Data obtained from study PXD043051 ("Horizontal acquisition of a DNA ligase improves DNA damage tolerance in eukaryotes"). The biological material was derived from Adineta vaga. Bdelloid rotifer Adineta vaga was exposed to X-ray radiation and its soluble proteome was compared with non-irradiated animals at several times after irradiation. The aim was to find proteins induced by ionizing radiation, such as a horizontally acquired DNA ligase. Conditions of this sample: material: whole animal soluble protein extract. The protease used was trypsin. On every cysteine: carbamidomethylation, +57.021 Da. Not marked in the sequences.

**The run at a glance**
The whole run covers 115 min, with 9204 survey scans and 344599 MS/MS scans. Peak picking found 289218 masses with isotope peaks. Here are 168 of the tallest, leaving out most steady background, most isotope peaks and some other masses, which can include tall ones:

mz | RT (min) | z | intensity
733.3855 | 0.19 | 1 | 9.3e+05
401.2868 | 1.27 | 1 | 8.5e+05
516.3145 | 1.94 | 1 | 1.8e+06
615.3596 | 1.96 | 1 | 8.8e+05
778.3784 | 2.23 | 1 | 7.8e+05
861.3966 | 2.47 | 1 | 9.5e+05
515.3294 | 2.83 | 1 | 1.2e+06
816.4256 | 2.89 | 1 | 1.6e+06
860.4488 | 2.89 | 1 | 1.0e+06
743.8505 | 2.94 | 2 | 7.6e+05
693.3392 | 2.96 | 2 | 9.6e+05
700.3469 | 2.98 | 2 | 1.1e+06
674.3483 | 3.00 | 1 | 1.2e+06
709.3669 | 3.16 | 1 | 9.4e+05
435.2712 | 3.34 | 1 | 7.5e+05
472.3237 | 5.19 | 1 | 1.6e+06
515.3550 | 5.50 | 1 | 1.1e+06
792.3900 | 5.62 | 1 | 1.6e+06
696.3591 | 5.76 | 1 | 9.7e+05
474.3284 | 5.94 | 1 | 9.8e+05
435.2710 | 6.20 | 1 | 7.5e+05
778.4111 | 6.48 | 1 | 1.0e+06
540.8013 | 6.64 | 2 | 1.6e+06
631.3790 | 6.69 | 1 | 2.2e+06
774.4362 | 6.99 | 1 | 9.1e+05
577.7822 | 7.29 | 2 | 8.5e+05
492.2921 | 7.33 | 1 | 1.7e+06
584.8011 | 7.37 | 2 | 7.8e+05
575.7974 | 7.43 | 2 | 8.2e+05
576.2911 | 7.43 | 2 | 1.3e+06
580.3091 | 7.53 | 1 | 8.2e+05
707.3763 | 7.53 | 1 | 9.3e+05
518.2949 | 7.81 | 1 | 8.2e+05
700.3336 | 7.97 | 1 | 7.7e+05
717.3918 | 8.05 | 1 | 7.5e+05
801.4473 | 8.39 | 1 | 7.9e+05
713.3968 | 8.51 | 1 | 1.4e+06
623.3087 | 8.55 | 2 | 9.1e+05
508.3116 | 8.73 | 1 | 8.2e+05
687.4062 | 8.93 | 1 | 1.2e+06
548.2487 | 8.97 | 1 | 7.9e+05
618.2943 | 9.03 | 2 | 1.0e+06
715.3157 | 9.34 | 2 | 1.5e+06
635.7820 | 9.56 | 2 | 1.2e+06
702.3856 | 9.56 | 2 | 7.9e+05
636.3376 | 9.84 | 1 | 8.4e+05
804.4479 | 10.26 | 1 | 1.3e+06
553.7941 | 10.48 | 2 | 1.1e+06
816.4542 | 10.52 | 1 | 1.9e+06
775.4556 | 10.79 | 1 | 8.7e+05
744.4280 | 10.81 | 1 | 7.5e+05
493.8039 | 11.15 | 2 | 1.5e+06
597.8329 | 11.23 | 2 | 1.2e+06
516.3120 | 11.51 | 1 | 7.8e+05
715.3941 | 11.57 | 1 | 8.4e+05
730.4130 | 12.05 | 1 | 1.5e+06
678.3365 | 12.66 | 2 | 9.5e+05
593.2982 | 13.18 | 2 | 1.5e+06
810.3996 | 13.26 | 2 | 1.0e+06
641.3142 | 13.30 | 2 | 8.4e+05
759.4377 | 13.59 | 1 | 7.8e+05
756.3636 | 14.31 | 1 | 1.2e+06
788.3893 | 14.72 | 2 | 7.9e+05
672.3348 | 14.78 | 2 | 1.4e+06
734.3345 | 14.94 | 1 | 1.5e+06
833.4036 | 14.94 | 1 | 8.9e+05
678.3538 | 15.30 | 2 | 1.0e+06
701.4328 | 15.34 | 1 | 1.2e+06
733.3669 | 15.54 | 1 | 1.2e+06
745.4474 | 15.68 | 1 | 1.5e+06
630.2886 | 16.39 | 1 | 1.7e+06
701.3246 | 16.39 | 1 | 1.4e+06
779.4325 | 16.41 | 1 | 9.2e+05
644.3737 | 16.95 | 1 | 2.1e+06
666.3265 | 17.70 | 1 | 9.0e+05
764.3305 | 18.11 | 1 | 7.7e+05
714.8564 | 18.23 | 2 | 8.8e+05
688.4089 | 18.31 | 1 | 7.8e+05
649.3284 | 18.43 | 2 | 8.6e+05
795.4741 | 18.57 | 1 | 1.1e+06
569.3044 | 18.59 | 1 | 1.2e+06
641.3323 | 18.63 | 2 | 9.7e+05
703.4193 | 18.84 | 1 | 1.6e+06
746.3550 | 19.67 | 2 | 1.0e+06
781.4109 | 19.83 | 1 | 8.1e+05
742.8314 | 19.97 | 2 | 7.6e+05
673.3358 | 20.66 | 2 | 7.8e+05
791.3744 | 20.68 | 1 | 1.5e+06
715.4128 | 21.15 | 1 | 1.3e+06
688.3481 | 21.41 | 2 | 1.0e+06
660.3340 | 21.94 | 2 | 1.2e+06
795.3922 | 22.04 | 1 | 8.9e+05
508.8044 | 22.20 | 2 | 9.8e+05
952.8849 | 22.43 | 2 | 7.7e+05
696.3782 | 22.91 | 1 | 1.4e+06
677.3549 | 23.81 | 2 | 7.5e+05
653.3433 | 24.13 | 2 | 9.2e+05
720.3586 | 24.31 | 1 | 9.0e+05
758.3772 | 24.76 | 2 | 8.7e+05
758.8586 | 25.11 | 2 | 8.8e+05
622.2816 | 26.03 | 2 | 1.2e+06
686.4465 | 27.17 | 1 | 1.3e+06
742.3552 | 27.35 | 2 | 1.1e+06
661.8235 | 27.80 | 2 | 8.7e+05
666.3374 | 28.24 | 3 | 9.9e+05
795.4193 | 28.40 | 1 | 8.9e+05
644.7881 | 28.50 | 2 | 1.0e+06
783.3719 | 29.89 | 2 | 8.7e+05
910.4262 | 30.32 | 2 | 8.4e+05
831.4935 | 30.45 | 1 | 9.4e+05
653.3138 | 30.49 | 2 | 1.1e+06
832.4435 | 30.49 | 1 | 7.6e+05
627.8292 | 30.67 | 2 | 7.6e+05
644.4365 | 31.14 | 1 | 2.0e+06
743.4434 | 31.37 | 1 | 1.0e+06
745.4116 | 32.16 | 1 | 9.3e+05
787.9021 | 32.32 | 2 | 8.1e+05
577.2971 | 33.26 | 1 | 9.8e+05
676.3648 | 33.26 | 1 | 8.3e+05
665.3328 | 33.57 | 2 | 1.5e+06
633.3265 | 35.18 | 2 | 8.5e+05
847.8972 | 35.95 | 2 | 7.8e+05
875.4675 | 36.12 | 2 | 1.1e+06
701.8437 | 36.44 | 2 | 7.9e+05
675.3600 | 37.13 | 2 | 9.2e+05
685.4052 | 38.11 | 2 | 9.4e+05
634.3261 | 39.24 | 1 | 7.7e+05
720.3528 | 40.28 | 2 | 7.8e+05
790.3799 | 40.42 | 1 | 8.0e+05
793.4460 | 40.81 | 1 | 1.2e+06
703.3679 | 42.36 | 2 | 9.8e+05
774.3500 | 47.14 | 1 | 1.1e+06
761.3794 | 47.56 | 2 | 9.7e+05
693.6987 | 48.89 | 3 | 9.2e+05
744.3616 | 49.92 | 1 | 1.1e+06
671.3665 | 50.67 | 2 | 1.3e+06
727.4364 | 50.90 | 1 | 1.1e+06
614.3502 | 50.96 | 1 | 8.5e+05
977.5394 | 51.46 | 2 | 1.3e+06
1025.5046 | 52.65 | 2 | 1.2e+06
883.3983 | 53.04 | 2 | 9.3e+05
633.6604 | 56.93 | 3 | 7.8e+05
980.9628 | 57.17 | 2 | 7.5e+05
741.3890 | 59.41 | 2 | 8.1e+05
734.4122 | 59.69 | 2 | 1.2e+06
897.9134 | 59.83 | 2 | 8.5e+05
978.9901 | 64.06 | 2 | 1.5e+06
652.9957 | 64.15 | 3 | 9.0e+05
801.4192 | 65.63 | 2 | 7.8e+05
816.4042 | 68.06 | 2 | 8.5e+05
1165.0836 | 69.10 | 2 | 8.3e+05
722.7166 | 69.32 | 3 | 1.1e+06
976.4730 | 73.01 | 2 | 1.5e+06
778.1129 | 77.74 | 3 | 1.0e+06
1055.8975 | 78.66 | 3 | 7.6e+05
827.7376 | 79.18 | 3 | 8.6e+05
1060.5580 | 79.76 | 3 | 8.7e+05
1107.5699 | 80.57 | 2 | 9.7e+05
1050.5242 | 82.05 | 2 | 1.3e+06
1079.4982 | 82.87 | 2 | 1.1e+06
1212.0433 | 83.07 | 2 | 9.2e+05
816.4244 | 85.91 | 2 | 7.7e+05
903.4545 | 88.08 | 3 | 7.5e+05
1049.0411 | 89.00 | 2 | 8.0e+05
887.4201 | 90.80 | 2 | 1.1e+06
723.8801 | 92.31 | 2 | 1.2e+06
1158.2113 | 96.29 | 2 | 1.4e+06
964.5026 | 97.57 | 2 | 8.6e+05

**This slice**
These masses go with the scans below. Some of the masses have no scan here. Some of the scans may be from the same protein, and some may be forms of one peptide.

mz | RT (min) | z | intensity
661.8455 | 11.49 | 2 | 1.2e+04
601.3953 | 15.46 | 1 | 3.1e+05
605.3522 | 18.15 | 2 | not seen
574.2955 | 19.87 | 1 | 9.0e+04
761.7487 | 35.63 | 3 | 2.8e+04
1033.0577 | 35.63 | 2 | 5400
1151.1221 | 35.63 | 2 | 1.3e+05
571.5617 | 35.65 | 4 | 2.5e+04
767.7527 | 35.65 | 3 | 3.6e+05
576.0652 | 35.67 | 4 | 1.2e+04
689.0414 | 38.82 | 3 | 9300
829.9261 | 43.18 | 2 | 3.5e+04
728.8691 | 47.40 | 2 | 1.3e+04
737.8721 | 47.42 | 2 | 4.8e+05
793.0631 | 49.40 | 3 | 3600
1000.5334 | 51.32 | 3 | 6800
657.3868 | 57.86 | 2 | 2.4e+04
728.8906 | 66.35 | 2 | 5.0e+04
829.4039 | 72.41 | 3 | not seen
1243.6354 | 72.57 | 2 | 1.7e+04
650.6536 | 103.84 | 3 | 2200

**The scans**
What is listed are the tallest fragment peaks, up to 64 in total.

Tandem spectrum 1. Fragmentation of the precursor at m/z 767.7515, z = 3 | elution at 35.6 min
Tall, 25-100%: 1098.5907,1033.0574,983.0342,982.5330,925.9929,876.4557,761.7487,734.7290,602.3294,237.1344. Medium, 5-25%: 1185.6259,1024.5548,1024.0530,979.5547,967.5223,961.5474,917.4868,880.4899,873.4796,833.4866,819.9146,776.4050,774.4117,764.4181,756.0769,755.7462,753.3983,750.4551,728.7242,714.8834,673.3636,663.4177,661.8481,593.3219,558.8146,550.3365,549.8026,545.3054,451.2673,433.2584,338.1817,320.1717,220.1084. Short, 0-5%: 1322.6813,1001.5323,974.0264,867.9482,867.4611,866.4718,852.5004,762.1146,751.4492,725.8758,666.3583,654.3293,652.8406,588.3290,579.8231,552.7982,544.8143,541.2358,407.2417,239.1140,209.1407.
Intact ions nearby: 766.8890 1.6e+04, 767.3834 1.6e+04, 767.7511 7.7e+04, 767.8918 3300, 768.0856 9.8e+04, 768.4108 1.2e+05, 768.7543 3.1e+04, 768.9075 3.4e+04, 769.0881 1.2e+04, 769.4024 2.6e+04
Fragment ions:
  209.1407 a2
  237.1344 b2
  239.1140 int. HT
  320.1717 b3-H2O
  338.1817 b3
  433.2584 b4-H2O
  451.2673 b4
  545.3054 y4
  549.8026 y9^2
  550.3365 b5
  558.8146 b10^2
  593.3219 y10^2
  602.3294 b11^2
  652.8406 y11-H2O^2
  661.8481 y11^2
  663.4177 b6
  673.3636 y5
  714.8834 b13^2
  725.8758 y12^2
  734.7290 y19^3
  750.4551 b7
  761.7487 precursor-H2O^3
  764.4181 b14^2
  774.4117 y6
  776.4050 y13^2
  819.9146 y14^2
  833.4866 b8-H2O
  867.9482 y15-NH3^2
  873.4796 y7
  876.4557 y15^2
  917.4868 y16-NH3^2
  925.9929 y16^2
  961.5474 b9-H2O
  974.0264 y17-NH3^2
  979.5547 b9
  982.5330 y17^2
  983.0342 y17^2 13C
  1001.5323 y8
  1024.0530 y18-H2O^2
  1024.5548 y18-H2O^2 13C
  1033.0574 y18^2
  1098.5907 y9
  1185.6259 y10
  1322.6813 y11
Match: VHTIVISTQHSPQVTQEQLR
Certainty: 99%
Source protein: S-adenosylmethionine synthase (BJG266_LOCUS49016, A0A815ZK50, Adineta steineri)

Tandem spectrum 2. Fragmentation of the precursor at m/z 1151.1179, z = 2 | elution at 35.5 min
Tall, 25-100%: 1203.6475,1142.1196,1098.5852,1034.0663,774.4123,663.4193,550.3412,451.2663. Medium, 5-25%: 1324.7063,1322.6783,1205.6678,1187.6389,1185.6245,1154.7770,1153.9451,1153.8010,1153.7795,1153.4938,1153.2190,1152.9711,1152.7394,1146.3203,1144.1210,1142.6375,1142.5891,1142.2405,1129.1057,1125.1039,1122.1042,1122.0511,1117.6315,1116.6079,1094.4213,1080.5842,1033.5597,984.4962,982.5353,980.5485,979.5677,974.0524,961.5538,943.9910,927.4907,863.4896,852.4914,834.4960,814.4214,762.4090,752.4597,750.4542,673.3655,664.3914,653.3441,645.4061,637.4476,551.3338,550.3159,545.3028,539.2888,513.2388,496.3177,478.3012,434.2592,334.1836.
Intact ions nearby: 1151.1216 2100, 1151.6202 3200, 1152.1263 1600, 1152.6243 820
Same neutral mass as scan 1, at another charge and at about the same time. Shared peaks include scan 1's b9, y4, y5, y6, y9, y10, y11 and y17^2.
Fragment ions:
  451.2663 b4
  545.3028 y4
  550.3412 b5
  645.4061 b6-H2O
  663.4193 b6
  673.3655 y5
  750.4542 b7
  774.4123 y6
  961.5538 b9-H2O
  979.5677 b9
  982.5353 y17^2
  984.4962 y8-NH3
  1080.5842 y9-H2O
  1098.5852 y9
  1116.6079 b10
  1142.1196 precursor-H2O^2
  1142.5891 precursor-NH3^2
  1185.6245 y10
  1203.6475 b11
  1322.6783 y11
Match: VHTIVISTQHSPQVTQEQLR
Certainty: 98%
Source protein: S-adenosylmethionine synthase (BJG266_LOCUS49016, A0A815ZK50, Adineta steineri)

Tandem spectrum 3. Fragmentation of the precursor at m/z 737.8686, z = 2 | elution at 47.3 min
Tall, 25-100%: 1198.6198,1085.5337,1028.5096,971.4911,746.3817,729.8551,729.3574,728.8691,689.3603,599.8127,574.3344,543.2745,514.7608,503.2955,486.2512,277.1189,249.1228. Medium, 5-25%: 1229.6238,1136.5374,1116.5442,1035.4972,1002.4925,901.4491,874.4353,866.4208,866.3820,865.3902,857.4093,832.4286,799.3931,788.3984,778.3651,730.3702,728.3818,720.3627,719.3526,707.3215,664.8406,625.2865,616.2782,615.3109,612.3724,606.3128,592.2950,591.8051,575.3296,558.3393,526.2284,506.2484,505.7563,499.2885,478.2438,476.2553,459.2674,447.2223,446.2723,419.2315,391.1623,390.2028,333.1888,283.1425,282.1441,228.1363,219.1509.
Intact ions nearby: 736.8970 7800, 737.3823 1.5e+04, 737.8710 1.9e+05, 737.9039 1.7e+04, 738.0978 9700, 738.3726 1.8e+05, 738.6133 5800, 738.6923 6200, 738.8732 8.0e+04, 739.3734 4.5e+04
Fragment ions:
  228.1363 int. IGG
  249.1228 a2
  277.1189 b2
  283.1425 int. GPQ
  333.1888 y3
  390.2028 b3
  419.2315 a4
  446.2723 y4
  447.2223 b4
  486.2512 y10^2
  503.2955 y5
  505.7563 y11-H2O^2
  506.2484 y11-NH3^2
  514.7608 y11^2
  526.2284 int. PQGDAG
  543.2745 y12^2
  574.3344 y6
  599.8127 y13^2
  689.3603 y7
  728.8691 precursor-H2O^2
  729.3574 b7
  746.3817 y8
  857.4093 y9-NH3
  874.4353 y9
  971.4911 y10
  1028.5096 y11
  1085.5337 y12
  1198.6198 y13
Match: FEIGGPQGDAGLTGR
Certainty: 99%
Source protein: S-adenosylmethionine synthase (BJG266_LOCUS49016, A0A815ZK50, Adineta steineri)

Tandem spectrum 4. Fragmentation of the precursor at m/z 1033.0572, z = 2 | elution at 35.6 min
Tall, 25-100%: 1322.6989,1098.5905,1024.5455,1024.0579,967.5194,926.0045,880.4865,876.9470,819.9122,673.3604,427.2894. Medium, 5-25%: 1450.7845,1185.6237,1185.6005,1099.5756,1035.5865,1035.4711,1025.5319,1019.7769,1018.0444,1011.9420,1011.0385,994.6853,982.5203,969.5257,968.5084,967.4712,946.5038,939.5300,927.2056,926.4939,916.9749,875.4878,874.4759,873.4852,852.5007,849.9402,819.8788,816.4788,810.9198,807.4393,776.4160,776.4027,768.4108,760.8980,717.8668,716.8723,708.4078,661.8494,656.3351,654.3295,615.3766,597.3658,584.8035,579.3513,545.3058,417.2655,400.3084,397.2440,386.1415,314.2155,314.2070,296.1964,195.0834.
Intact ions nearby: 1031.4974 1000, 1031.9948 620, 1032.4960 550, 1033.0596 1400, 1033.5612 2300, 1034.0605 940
Compared with scan 2, the neutral mass is about 236.12 Da lighter. The two peak together, so the shorter may have broken off the longer in the ion source. Shared peaks include scan 2's y4, y5, y9, y10, y11 and y17^2. Moved by the same mass: that scan's b6 to 427.2894 (b4 here), b10 to 880.4865 (b8 here), b11 to 967.5194 (b9 here).
Fragment ions:
  296.1964 b3-H2O
  314.2070 b3
  427.2894 b4
  545.3058 y4
  584.8035 y10-NH3^2
  597.3658 b6-H2O
  615.3766 b6
  656.3351 y5-NH3
  661.8494 y11^2
  673.3604 y5
  716.8723 y12-H2O^2
  760.8980 b14^2
  776.4027 y13^2
  810.9198 y14-H2O^2
  819.9122 y14^2
  873.4852 y7
  880.4865 b8
  916.9749 y16-H2O^2
  926.0045 y16^2
  939.5300 a9
  967.5194 b9
  982.5203 y17^2
  1024.0579 precursor-H2O^2
  1024.5455 precursor-NH3^2
  1098.5905 y9
  1185.6237 y10
  1322.6989 y11
Match: TIVISTQHSPQVTQEQLR
Certainty: 99%
Source protein: S-adenosylmethionine synthase (BJG266_LOCUS49016, A0A815ZK50, Adineta steineri)

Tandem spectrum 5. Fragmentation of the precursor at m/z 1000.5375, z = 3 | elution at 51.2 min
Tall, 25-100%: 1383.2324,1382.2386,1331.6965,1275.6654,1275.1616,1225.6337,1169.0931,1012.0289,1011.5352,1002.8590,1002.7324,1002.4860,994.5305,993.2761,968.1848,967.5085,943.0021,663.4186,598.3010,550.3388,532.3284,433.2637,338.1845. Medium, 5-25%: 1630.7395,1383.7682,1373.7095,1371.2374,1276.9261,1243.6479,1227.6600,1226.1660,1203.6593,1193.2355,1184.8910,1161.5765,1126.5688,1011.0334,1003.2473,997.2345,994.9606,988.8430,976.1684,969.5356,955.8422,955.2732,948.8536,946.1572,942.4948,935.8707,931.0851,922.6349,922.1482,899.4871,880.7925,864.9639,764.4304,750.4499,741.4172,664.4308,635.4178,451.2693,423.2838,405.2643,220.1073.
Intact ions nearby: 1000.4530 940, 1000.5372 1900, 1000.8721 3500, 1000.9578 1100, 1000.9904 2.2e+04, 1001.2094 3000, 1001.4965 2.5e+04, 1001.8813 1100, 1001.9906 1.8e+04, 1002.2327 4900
Against scan 1, the neutral mass is about 698.36 Da heavier. Recurring here: scan 1's b3, b4, b5, b6, b7 and b14^2. Moved by the same mass, divided by the ion's charge: that scan's y4 to 1243.6479 (y10 here), y10^2 to 942.4948 (y16^2 here), y11^2 to 1011.0334 (y17^2 here), y14^2 to 1169.0931 (y20^2 here), y15^2 to 1225.6337 (y21^2 here).
Fragment ions:
  338.1845 b3
  433.2637 b4-H2O
  451.2693 b4
  532.3284 b5-H2O
  550.3388 b5
  663.4186 b6
  750.4499 b7
  764.4304 b14^2
  942.4948 y16^2
  943.0021 y16^2 13C
  967.5085 y25^3
  969.5356 y8-NH3
  994.5305 precursor-H2O^3
  1011.0334 y17^2
  1011.5352 y17^2 13C
  1012.0289 y17^2 13C2
  1169.0931 y20^2
  1203.6593 b11
  1225.6337 y21^2
  1243.6479 y10
  1275.1616 y22^2
  1275.6654 y22^2 13C
  1331.6965 y23^2
  1373.7095 y24-NH3^2
  1382.2386 y24^2
Match: VHTIVISTQHSPQVTQEQLRDDLLNK
Certainty: 90%
Source protein: S-adenosylmethionine synthase (BJG266_LOCUS49016, A0A815ZK50, Adineta steineri)

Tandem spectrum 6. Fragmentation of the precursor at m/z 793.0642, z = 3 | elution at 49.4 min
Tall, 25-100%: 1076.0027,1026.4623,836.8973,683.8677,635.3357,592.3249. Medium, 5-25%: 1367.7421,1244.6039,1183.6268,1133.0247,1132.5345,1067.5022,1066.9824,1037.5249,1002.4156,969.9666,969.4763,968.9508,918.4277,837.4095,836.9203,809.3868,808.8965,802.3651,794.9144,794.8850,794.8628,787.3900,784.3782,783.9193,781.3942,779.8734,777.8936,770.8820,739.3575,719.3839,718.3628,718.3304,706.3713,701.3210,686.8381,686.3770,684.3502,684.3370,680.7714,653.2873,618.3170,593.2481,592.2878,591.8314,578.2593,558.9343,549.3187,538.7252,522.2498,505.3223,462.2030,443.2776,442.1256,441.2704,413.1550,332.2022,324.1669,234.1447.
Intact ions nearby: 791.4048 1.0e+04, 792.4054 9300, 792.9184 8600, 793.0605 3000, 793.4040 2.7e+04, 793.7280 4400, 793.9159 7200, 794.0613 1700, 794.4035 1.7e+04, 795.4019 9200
Fragment ions:
  234.1447 y2
  441.2704 b4
  686.8381 y15^2
  779.8734 y16^2
  787.3900 precursor-NH3^3
  836.8973 y18^2
  918.4277 y19^2
  968.9508 y20^2
  1026.4623 y21^2
  1066.9824 y22-H2O^2
  1076.0027 y22^2
  1132.5345 y23^2
  1244.6039 y13
Match: IIVDTYGGWGAHGGGAFSGKDPSK
Certainty: 90%
Source protein: S-adenosylmethionine synthase (BJG266_LOCUS49016, A0A815ZK50, Adineta steineri)

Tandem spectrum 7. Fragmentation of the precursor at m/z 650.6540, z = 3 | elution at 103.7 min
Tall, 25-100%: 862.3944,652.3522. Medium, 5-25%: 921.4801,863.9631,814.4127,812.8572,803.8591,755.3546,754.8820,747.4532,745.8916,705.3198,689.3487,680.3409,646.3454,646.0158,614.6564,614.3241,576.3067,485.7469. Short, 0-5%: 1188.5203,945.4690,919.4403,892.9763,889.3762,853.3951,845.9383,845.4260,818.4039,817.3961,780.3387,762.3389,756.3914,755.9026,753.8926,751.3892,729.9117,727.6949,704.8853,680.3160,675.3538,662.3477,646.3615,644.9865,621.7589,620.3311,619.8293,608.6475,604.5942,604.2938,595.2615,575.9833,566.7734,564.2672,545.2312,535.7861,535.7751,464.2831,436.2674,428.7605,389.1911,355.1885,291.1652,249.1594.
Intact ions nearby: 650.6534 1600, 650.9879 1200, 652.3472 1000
Fragment ions:
  291.1652 y3
  644.9865 precursor-NH3^3
  680.3409 y8
  755.3546 y16^2
  803.8591 y17-H2O^2
  812.8572 y17^2
  817.3961 y9
  818.4039 y9 13C
  853.3951 y18-H2O^2
  862.3944 y18^2
  945.4690 y11
Match: IIVDTYGGWGAHGGGAFSGK
Certainty: 90%
Source protein: S-adenosylmethionine synthase (BJG266_LOCUS49016, A0A815ZK50, Adineta steineri)

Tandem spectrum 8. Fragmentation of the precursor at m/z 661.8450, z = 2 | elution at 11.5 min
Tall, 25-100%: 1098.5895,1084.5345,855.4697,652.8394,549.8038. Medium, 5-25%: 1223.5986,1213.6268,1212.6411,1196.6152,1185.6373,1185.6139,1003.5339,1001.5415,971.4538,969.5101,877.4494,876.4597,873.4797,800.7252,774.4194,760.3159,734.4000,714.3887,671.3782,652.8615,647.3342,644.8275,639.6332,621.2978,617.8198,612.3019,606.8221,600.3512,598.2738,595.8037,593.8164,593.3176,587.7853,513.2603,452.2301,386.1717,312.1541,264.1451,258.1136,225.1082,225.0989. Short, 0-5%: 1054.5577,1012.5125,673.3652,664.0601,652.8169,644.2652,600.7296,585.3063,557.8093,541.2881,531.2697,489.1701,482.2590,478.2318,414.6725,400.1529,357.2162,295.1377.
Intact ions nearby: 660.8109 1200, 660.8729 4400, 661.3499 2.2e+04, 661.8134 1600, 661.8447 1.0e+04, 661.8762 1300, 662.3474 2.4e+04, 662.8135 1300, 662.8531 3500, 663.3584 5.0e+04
Compared with scan 4, this peptide measures about 742.42 Da lighter. Recurring here: that scan's y5, y7, y9 and y10. Moved by the same mass: that scan's b9 to 225.0989 (b2 here).
Fragment ions:
  225.0989 b2
  386.1717 int. QEQ
  531.2697 b5-H2O
  541.2881 y9-NH3^2
  549.8038 y9^2
  593.3176 y10^2
  593.8164 y10^2 13C
  652.8394 precursor-H2O^2
  673.3652 y5
  774.4194 y6
  855.4697 y7-H2O
  873.4797 y7
  1001.5415 y8
  1098.5895 y9
  1185.6139 y10
Match: HSPQVTQEQLR
Certainty: 99%
Source protein: S-adenosylmethionine synthase (BJG266_LOCUS49016, A0A815ZK50, Adineta steineri)

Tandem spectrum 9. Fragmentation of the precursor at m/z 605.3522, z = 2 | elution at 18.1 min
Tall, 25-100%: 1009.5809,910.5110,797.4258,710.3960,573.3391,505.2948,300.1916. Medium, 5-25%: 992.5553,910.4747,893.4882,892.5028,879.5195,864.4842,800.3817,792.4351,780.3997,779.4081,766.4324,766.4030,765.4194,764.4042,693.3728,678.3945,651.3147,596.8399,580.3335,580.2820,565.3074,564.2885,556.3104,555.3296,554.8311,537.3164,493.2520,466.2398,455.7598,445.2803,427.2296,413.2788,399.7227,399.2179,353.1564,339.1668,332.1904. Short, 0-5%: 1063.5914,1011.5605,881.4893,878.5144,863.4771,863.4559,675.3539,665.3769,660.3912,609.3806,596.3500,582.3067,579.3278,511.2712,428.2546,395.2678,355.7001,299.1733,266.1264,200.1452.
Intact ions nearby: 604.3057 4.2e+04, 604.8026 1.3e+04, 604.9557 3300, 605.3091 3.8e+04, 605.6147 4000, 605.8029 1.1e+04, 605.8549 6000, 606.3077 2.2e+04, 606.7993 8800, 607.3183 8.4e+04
Fragment ions:
  266.1264 int. HQ
  299.1733 int. LNA
  300.1916 b3
  332.1904 y3
  353.1564 int. SHQ
  355.7001 y6^2
  395.2678 b4-H2O
  399.2179 y7^2
  399.7227 y7^2 13C
  413.2788 b4
  427.2296 int. QLNA
  428.2546 y4-NH3
  445.2803 y4
  455.7598 y8^2
  466.2398 int. LSHQ
  493.2520 int. HQLN
  505.2948 y9^2
  554.8311 y10^2
  556.3104 y5-NH3
  573.3391 y5
  596.3500 precursor-H2O^2
  596.8399 precursor-NH3^2
  693.3728 y6-NH3
  710.3960 y6
  765.4194 b7
  779.4081 y7-H2O
  780.3997 y7-NH3
  797.4258 y7
  878.5144 b8
  892.5028 y8-H2O
  893.4882 y8-NH3
  910.5110 y8
  992.5553 b9
  1009.5809 y9
  1063.5914 b10
Match: TVVLSHQLNAK
Certainty: 99%
Source protein: S-adenosylmethionine synthase (BJG266_LOCUS49016, A0A815ZK50, Adineta steineri)

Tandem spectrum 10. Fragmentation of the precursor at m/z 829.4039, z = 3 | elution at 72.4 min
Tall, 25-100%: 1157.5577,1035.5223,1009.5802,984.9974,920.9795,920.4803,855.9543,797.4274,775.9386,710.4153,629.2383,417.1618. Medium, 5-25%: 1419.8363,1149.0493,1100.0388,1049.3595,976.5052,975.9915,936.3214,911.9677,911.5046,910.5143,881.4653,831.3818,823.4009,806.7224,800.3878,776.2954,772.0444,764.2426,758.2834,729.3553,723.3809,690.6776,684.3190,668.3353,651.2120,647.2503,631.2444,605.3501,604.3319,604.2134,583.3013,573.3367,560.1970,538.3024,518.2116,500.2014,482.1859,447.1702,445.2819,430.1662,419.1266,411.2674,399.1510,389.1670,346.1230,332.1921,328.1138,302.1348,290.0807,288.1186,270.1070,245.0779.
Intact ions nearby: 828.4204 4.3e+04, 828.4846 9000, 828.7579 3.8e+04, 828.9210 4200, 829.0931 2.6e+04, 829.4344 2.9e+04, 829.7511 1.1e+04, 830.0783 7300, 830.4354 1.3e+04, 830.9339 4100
Relative to scan 9, the neutral mass is about 1276.50 Da heavier. Recurring here: scan 9's y3, y4, y5, y7, y8 and y9.
Fragment ions:
  245.0779 int. DE
  270.1070 b3-H2O
  288.1186 b3
  290.0807 int. EC
  328.1138 int. TDE-H2O
  332.1921 y3
  346.1230 int. TDE
  389.1670 a4
  399.1510 b4-H2O
  417.1618 b4
  419.1266 int. EEC
  445.2819 y4
  447.1702 int. TDET
  500.2014 b5-H2O
  518.2116 b5
  573.3367 y5
  605.3501 y11^2
  629.2383 b6-H2O
  647.2503 b6
  710.4153 y13^2
  758.2834 b7-H2O
  772.0444 y20^3
  775.9386 y14^2
  776.2954 b7
  797.4274 y7
  823.4009 precursor-H2O^3
  855.9543 y15^2
  910.5143 y8
  911.9677 y16-NH3^2
  920.4803 y16^2
  920.9795 y16^2 13C
  936.3214 b8
  975.9915 y17-H2O^2
  984.9974 y17^2
  1009.5802 y9
  1035.5223 y18^2
  1049.3595 b9-H2O
  1100.0388 y19^2
  1149.0493 y20-NH3^2
  1157.5577 y20^2
  1419.8363 y13
Match: ATDETEECMPLTVVLSHQLNAK
Certainty: 99%
Source protein: S-adenosylmethionine synthase (BJG266_LOCUS49016, A0A815ZK50, Adineta steineri)

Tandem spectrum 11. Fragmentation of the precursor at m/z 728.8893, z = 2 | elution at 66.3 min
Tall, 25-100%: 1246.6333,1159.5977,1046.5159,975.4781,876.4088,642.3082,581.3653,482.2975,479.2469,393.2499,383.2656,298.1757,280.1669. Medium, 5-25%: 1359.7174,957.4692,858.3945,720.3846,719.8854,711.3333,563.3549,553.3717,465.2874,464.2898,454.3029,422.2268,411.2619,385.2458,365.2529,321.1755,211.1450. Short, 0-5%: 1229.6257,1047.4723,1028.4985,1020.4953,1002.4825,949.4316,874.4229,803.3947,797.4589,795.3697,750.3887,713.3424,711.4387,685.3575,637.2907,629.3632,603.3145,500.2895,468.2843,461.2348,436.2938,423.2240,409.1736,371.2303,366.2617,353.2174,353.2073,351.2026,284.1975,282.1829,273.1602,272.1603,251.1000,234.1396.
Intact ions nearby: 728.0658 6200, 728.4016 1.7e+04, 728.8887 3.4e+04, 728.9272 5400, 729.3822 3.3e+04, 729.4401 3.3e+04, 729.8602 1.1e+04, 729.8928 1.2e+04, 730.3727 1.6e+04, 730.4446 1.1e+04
Fragment ions:
  211.1450 b2
  272.1603 int. SIA
  280.1669 b3-H2O
  284.1975 int. IAV
  298.1757 b3
  321.1755 y3
  371.2303 int. SIAV
  383.2656 a4
  385.2458 int. LSIA
  393.2499 b4-H2O
  409.1736 int. SYGT
  411.2619 b4
  422.2268 y4
  454.3029 a5
  461.2348 y5-H2O
  464.2898 b5-H2O
  479.2469 y5
  482.2975 b5
  553.3717 a6
  563.3549 b6-H2O
  581.3653 b6
  642.3082 y6
  711.3333 y7-H2O
  719.8854 precursor-H2O^2
  720.3846 precursor-H2O^2 13C
  797.4589 b8-H2O
  858.3945 y8-H2O
  876.4088 y8
  957.4692 y9-H2O
  975.4781 y9
  1028.4985 y10-H2O
  1046.5159 y10
  1159.5977 y11
  1246.6333 y12
  1359.7174 y13
Match: PLSIAVFSYGTSSK
Certainty: 99%
Source protein: S-adenosylmethionine synthase (BJG266_LOCUS49016, A0A815ZK50, Adineta steineri)

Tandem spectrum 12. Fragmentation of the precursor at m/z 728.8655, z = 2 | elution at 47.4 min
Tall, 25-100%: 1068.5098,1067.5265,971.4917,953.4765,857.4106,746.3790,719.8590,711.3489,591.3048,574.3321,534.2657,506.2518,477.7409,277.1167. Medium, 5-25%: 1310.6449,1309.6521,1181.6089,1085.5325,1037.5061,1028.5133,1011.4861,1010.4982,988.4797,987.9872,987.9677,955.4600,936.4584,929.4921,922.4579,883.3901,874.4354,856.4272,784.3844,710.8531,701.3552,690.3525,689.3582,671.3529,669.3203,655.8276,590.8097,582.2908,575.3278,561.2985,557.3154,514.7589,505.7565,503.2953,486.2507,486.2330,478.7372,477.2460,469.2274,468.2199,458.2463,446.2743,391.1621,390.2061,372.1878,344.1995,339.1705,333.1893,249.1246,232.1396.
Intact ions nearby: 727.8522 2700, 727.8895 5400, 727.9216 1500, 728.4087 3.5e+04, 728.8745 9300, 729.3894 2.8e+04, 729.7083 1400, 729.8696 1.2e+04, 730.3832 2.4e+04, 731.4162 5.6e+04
Fragment ions: none
Match: unassigned

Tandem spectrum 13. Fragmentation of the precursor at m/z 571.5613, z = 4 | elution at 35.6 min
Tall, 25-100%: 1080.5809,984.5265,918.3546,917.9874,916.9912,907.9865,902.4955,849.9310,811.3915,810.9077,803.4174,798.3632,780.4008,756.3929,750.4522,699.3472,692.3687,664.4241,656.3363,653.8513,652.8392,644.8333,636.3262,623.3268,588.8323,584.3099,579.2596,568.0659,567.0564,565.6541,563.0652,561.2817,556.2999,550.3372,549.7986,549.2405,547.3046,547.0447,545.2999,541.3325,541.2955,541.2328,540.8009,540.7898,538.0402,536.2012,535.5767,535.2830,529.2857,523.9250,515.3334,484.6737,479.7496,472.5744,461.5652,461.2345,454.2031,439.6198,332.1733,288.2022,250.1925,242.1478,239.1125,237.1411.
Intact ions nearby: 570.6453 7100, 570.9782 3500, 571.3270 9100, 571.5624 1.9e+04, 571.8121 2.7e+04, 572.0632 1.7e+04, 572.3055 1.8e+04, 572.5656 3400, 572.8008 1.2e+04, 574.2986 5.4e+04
Compared with scan 2, this peptide measures about 18.01 Da lighter. The peaks in common include that scan's b5, b7 and y4. Shifted by that mass: scan 2's y6 to 756.3929, y9 to 1080.5809.
Fragment ions:
  288.2022 y2
  454.2031 int. STQH
  540.7898 y9^2
  545.2999 y4
  549.7986 b10-H2O^2
  550.3372 b5
  567.0564 precursor-H2O^4
  584.3099 y10^2
  623.3268 b17^3
  652.8392 y11^2
  656.3363 y5-NH3
  750.4522 b7
  756.3929 y6
  810.9077 y14^2
  907.9865 y16-H2O^2
  916.9912 y16^2
  1080.5809 y9
Match: VHTIVISTQHSPQVT[-18.0106]QEQLR
Certainty: 90%
Source protein: S-adenosylmethionine synthase (BJG266_LOCUS49016, A0A815ZK50, Adineta steineri)

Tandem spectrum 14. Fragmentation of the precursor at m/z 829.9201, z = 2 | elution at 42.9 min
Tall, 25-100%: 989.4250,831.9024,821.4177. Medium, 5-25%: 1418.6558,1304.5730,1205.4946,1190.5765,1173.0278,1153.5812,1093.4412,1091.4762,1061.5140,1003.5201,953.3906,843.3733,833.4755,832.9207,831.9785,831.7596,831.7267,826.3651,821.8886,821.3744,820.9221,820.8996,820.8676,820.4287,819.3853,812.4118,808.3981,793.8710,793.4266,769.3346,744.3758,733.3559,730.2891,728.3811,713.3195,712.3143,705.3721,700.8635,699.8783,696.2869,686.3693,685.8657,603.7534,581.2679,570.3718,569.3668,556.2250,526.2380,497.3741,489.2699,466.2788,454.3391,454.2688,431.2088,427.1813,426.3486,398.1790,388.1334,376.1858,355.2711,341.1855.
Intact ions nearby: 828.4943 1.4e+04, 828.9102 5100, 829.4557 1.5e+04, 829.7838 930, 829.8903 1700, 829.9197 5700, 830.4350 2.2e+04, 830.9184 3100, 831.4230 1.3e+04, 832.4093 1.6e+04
Fragment ions:
  355.2711 b3
  398.1790 y5
  454.3391 b4
  526.2380 y7
  569.3668 b5
  712.3143 y8
  728.3811 b14^2
  769.3346 y9
  820.9221 precursor-H2O^2
  821.4177 precursor-NH3^2
  826.3651 y10
  833.4755 b7
  989.4250 y11
  1205.4946 y13
  1304.5730 y14
Match: KIIVDTYGGWGAHGGGA
Certainty: 99%
Source protein: S-adenosylmethionine synthase (BJG266_LOCUS49016, A0A815ZK50, Adineta steineri)

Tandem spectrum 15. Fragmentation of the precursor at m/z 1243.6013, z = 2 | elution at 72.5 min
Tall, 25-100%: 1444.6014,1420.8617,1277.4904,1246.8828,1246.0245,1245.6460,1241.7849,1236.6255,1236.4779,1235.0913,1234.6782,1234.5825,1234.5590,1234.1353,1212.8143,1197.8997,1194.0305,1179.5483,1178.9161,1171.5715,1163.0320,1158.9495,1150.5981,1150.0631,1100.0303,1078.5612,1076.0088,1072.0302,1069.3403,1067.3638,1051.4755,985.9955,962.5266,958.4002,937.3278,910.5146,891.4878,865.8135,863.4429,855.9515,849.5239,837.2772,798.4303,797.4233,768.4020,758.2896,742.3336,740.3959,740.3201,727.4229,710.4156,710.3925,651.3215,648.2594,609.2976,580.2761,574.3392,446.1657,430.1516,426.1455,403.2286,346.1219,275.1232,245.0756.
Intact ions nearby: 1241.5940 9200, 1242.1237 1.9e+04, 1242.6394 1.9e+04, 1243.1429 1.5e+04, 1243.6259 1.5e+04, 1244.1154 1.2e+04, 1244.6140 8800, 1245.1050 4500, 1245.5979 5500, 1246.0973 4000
The same neutral mass as scan 10, in a different charge state and at about the same time. The peaks in common include scan 10's y7, y8, y13^2, y15^2 and y19^2.
Fragment ions:
  346.1219 int. TDE
  710.3925 y6
  710.4156 y13^2
  758.2896 b7-H2O
  797.4233 y7
  855.9515 y15^2
  910.5146 y8
  1067.3638 b9
  1100.0303 y19^2
  1234.5825 precursor-H2O^2
  1235.0913 precursor-NH3^2
  1277.4904 b11
Match: ATDETEECMPLTVVLSHQLNAK
Certainty: 60%
Lower-ranked matches: anything else (40%)
Source protein: S-adenosylmethionine synthase (BJG266_LOCUS49016, A0A815ZK50, Adineta steineri), if the peptide is right

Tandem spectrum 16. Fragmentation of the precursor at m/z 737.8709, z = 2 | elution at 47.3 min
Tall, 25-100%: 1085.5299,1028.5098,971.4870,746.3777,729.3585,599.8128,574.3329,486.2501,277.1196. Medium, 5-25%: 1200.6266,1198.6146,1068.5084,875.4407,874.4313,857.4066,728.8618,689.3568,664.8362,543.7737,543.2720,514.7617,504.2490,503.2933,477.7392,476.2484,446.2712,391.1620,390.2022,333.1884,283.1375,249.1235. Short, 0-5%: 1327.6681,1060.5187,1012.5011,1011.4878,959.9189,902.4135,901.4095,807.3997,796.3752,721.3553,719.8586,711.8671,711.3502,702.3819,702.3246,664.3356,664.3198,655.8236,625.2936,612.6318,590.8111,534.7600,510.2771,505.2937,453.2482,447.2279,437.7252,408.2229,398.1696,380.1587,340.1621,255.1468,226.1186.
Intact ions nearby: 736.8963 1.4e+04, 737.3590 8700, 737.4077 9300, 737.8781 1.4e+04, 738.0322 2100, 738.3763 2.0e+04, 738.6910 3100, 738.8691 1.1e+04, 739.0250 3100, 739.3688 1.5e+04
Same precursor as scan 3 and at about the same time. The peaks in common include scan 3's y10, y10^2, y11, y11^2, y12, y12^2, y13 and y13^2.
Fragment ions:
  226.1186 int. PQ
  249.1235 a2
  277.1196 b2
  333.1884 y3
  340.1621 int. GGPQ
  390.2022 b3
  398.1696 int. PQGD
  437.7252 y9^2
  446.2712 y4
  447.2279 b4
  476.2484 a5
  477.7392 y10-NH3^2
  486.2501 y10^2
  503.2933 y5
  504.2490 b5
  514.7617 y11^2
  534.7600 y12-NH3^2
  543.2720 y12^2
  543.7737 y12^2 13C
  574.3329 y6
  590.8111 y13-H2O^2
  599.8128 y13^2
  655.8236 y14-NH3^2
  664.3356 y14^2
  689.3568 y7
  711.3502 b7-H2O
  728.8618 precursor-H2O^2
  729.3585 b7
  746.3777 y8
  857.4066 y9-NH3
  874.4313 y9
  875.4407 y9 13C
  901.4095 b9
  971.4870 y10
  1011.4878 y11-NH3
  1028.5098 y11
  1068.5084 y12-NH3
  1085.5299 y12
  1198.6146 y13
  1327.6681 y14
Match: FEIGGPQGDAGLTGR
Certainty: 99%
Source protein: S-adenosylmethionine synthase (BJG266_LOCUS49016, A0A815ZK50, Adineta steineri)

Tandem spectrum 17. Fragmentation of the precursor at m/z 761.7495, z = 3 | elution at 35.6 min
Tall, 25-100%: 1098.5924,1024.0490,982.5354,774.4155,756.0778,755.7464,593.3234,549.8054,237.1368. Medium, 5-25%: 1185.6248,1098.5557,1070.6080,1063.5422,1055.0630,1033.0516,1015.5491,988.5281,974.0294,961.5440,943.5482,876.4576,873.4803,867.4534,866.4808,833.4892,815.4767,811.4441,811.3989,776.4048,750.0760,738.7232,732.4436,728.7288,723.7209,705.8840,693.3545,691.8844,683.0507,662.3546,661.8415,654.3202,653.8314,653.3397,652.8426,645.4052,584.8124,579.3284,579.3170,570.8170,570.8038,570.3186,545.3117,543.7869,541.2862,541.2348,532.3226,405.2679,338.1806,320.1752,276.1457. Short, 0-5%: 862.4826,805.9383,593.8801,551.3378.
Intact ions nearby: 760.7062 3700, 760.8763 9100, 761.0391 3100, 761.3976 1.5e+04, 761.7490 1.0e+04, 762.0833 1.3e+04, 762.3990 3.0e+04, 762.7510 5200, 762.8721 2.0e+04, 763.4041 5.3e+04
Against scan 2, this peptide measures about 17.99 Da lighter. Recurring here: scan 2's y4, y6 and y17^2. Moved by the same mass: scan 2's b7 to 732.4436, b10 to 1098.5924.
Fragment ions:
  237.1368 b2
  320.1752 b3
  532.3226 b5
  541.2862 b10-NH3^2
  545.3117 y4
  549.8054 b10^2
  584.8124 b11-NH3^2
  593.3234 b11^2
  645.4052 b6
  652.8426 y11-H2O^2
  653.3397 y11-NH3^2
  661.8415 y11^2
  705.8840 b13^2
  728.7288 y19^3
  732.4436 b7
  755.7464 precursor-H2O^3
  756.0778 precursor-NH3^3
  774.4155 y6
  776.4048 y13^2
  805.9383 b15^2
  811.3989 y14-NH3^2
  815.4767 b8-H2O
  833.4892 b8
  867.4534 y15-H2O^2
  873.4803 y7
  876.4576 y15^2
  943.5482 b9-H2O
  961.5440 b9
  974.0294 y17-NH3^2
  982.5354 y17^2
  1015.5491 y18-NH3^2
  1024.0490 y18^2
  1055.0630 b19^2
  1070.6080 a10
  1098.5924 b10
  1185.6248 b11
Match: VHT[-18.0106]IVISTQHSPQVTQEQLR
Certainty: 85%
Lower-ranked matches: anything else (15%)
Source protein: S-adenosylmethionine synthase (BJG266_LOCUS49016, A0A815ZK50, Adineta steineri)

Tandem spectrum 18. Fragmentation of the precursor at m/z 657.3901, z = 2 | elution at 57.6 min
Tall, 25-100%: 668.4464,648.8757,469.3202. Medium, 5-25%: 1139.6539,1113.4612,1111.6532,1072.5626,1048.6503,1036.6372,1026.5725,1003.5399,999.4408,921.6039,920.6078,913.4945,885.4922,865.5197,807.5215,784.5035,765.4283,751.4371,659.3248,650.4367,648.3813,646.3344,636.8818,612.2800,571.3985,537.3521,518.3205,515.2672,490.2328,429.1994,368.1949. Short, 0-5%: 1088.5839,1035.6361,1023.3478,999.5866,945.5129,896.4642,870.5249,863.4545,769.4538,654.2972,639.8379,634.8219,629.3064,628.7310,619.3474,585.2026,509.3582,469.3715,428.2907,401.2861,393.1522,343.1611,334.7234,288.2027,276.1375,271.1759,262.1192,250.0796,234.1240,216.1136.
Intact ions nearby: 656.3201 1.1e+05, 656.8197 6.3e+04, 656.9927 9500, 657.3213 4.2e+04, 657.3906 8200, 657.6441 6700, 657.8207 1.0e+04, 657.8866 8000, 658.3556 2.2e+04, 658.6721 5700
Fragment ions:
  234.1240 a2
  262.1192 b2
  271.1759 y2-NH3
  288.2027 y2
  334.7234 y6^2
  401.2861 y3
  469.3202 y8^2
  490.2328 b4
  518.3205 y9-NH3^2
  571.3985 y5
  629.3064 b5-NH3
  646.3344 b5
  648.3813 precursor-H2O^2
  648.8757 precursor-NH3^2
  668.4464 y6
  807.5215 y7-NH3
  885.4922 a8
  896.4642 b8-NH3
  913.4945 b8
  920.6078 y8-NH3
  1026.5725 b9
  1035.6361 y9-NH3
  1139.6539 b10
Match: NFDLRPGIIIR
Certainty: 99%
Source protein: S-adenosylmethionine synthase (BJG266_LOCUS49016, A0A815ZK50, Adineta steineri)

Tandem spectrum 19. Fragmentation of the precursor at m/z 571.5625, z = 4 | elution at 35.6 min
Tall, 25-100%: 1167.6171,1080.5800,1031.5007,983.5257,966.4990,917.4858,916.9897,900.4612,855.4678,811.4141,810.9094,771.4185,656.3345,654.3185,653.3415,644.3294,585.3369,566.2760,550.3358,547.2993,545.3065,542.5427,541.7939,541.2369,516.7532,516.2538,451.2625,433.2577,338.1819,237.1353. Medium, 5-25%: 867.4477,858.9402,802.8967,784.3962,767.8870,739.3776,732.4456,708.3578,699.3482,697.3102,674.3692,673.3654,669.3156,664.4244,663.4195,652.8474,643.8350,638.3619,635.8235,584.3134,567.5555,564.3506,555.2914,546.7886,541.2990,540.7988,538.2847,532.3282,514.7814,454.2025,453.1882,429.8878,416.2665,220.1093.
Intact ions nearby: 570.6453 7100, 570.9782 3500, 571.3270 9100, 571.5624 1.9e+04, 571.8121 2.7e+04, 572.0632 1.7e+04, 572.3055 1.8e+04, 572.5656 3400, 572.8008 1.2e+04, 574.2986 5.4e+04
The same precursor as scan 13 and at about the same time. Recurring here: that scan's b5, y4, y9, y9^2, y10^2, y11^2, y14^2 and y16^2.
Fragment ions:
  237.1353 b2
  338.1819 b3
  416.2665 y3
  433.2577 b4-H2O
  451.2625 b4
  454.2025 int. STQH
  532.3282 b5-H2O
  540.7988 y9^2
  541.2990 y9^2 13C
  545.3065 y4
  550.3358 b5
  584.3134 y10^2
  643.8350 y11-H2O^2
  644.3294 y11-NH3^2
  652.8474 y11^2
  656.3345 y5-NH3
  663.4195 b6
  673.3654 y5
  708.3578 y12-NH3^2
  732.4456 b7-H2O
  739.3776 y6-NH3
  810.9094 y14^2
  811.4141 y14^2 13C
  855.4678 y7
  858.9402 y15-NH3^2
  867.4477 y15^2
  916.9897 y16^2
  917.4858 y16^2 13C
  966.4990 y8-NH3
  983.5257 y8
  1080.5800 y9
  1167.6171 y10
Match: VHTIVISTQHSPQVT[-18.0106]QEQLR
Certainty: 90%
Source protein: S-adenosylmethionine synthase (BJG266_LOCUS49016, A0A815ZK50, Adineta steineri)

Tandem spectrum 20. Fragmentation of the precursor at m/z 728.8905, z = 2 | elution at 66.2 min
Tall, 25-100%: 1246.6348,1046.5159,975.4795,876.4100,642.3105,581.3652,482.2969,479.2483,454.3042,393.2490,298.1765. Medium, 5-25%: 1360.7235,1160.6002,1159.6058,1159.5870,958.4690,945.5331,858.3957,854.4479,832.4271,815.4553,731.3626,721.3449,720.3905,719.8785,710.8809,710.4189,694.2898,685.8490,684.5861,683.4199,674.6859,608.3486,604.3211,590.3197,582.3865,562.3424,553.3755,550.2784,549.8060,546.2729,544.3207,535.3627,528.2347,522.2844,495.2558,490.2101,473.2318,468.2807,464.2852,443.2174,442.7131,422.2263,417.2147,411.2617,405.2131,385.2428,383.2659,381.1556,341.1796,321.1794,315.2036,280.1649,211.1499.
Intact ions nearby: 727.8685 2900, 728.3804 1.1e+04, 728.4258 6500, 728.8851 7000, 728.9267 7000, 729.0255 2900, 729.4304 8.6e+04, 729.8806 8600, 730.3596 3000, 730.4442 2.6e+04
Same precursor as scan 11 and at about the same time. Recurring here: that scan's y4, y5, y6, y8, y9, y10, y11 and y12.
Fragment ions:
  280.1649 b3-H2O
  298.1765 b3
  321.1794 y3
  383.2659 a4
  385.2428 int. LSIA
  393.2490 b4-H2O
  405.2131 int. AVFS
  411.2617 b4
  422.2263 y4
  454.3042 a5
  464.2852 b5-H2O
  479.2483 y5
  482.2969 b5
  553.3755 a6
  581.3652 b6
  642.3105 y6
  710.4189 b7-H2O
  719.8785 precursor-H2O^2
  815.4553 b8
  858.3957 y8-H2O
  876.4100 y8
  975.4795 y9
  1046.5159 y10
  1159.6058 y11
  1246.6348 y12
Match: PLSIAVFSYGTSSK
Certainty: 99%
Source protein: S-adenosylmethionine synthase (BJG266_LOCUS49016, A0A815ZK50, Adineta steineri)

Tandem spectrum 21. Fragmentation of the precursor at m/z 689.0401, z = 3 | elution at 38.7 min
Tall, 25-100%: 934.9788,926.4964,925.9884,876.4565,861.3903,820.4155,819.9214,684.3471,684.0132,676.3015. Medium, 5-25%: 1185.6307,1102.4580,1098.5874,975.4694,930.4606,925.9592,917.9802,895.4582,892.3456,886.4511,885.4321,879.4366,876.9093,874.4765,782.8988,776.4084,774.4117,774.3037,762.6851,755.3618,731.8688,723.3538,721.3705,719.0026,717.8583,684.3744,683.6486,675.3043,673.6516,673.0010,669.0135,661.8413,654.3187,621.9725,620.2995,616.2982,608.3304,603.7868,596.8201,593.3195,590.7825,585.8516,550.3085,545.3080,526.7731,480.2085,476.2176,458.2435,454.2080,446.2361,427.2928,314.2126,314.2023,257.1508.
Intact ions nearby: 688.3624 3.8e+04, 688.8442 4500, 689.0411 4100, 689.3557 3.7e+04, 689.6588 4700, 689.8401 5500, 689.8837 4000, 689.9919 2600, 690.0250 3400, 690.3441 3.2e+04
Same neutral mass as scan 4, at another charge, but 3 min later. Recurring here: that scan's b4, y4, y9, y10, y11^2, y13^2, y14^2 and y16^2.
Fragment ions:
  314.2023 b3
  427.2928 b4
  454.2080 int. STQH
  545.3080 y4
  593.3195 y10^2
  596.8201 b11^2
  661.8413 y11^2
  774.4117 y6
  776.4084 y13^2
  819.9214 y14^2
  876.4565 y15^2
  925.9884 y16^2
  926.4964 y16^2 13C
  1098.5874 y9
  1185.6307 y10
Match: TIVISTQHSPQVTQEQLR
Certainty: 99%
Source protein: S-adenosylmethionine synthase (BJG266_LOCUS49016, A0A815ZK50, Adineta steineri)

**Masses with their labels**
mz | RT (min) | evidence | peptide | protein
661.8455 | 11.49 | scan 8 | HSPQVTQEQLR | S-adenosylmethionine synthase (A0A815ZK50)
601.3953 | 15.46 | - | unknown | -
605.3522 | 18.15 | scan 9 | TVVLSHQLNAK | S-adenosylmethionine synthase (A0A815ZK50)
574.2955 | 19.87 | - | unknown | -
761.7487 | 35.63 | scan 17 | VHT[-18.0106]IVISTQHSPQVTQEQLR | S-adenosylmethionine synthase (A0A815ZK50)
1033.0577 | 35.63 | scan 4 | TIVISTQHSPQVTQEQLR | S-adenosylmethionine synthase (A0A815ZK50)
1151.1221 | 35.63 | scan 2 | VHTIVISTQHSPQVTQEQLR | S-adenosylmethionine synthase (A0A815ZK50)
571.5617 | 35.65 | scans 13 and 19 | VHTIVISTQHSPQVT[-18.0106]QEQLR | S-adenosylmethionine synthase (A0A815ZK50)
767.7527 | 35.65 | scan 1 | VHTIVISTQHSPQVTQEQLR | S-adenosylmethionine synthase (A0A815ZK50)
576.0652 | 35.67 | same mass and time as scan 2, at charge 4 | VHTIVISTQHSPQVTQEQLR | S-adenosylmethionine synthase (A0A815ZK50)
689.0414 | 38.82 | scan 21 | TIVISTQHSPQVTQEQLR | S-adenosylmethionine synthase (A0A815ZK50)
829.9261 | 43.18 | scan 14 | KIIVDTYGGWGAHGGGA | S-adenosylmethionine synthase (A0A815ZK50)
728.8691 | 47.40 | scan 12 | unknown | -
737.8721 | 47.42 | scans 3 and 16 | FEIGGPQGDAGLTGR | S-adenosylmethionine synthase (A0A815ZK50)
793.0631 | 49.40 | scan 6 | IIVDTYGGWGAHGGGAFSGKDPSK | S-adenosylmethionine synthase (A0A815ZK50)
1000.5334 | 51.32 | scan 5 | VHTIVISTQHSPQVTQEQLRDDLLNK | S-adenosylmethionine synthase (A0A815ZK50)
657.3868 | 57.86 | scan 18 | NFDLRPGIIIR | S-adenosylmethionine synthase (A0A815ZK50)
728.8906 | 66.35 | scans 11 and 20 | PLSIAVFSYGTSSK | S-adenosylmethionine synthase (A0A815ZK50)
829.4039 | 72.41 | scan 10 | ATDETEECMPLTVVLSHQLNAK | S-adenosylmethionine synthase (A0A815ZK50)
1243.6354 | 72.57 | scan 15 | ATDETEECMPLTVVLSHQLNAK (uncertain) | S-adenosylmethionine synthase (A0A815ZK50), if the peptide is right
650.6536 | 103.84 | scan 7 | IIVDTYGGWGAHGGGAFSGK | S-adenosylmethionine synthase (A0A815ZK50)

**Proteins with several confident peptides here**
- Scans 1, 2, 3, 4, 5, 6, 7, 8, 9, 10, 11, 13, 14, 16, 17, 18, 19, 20 and 21: 12 peptides of S-adenosylmethionine synthase (BJG266_LOCUS49016, A0A815ZK50, Adineta steineri). These scans cover residues 135-156, 193-218, 243-282, 320-333 and 345-355 of its 383 residues. Scan 15 may belong here too.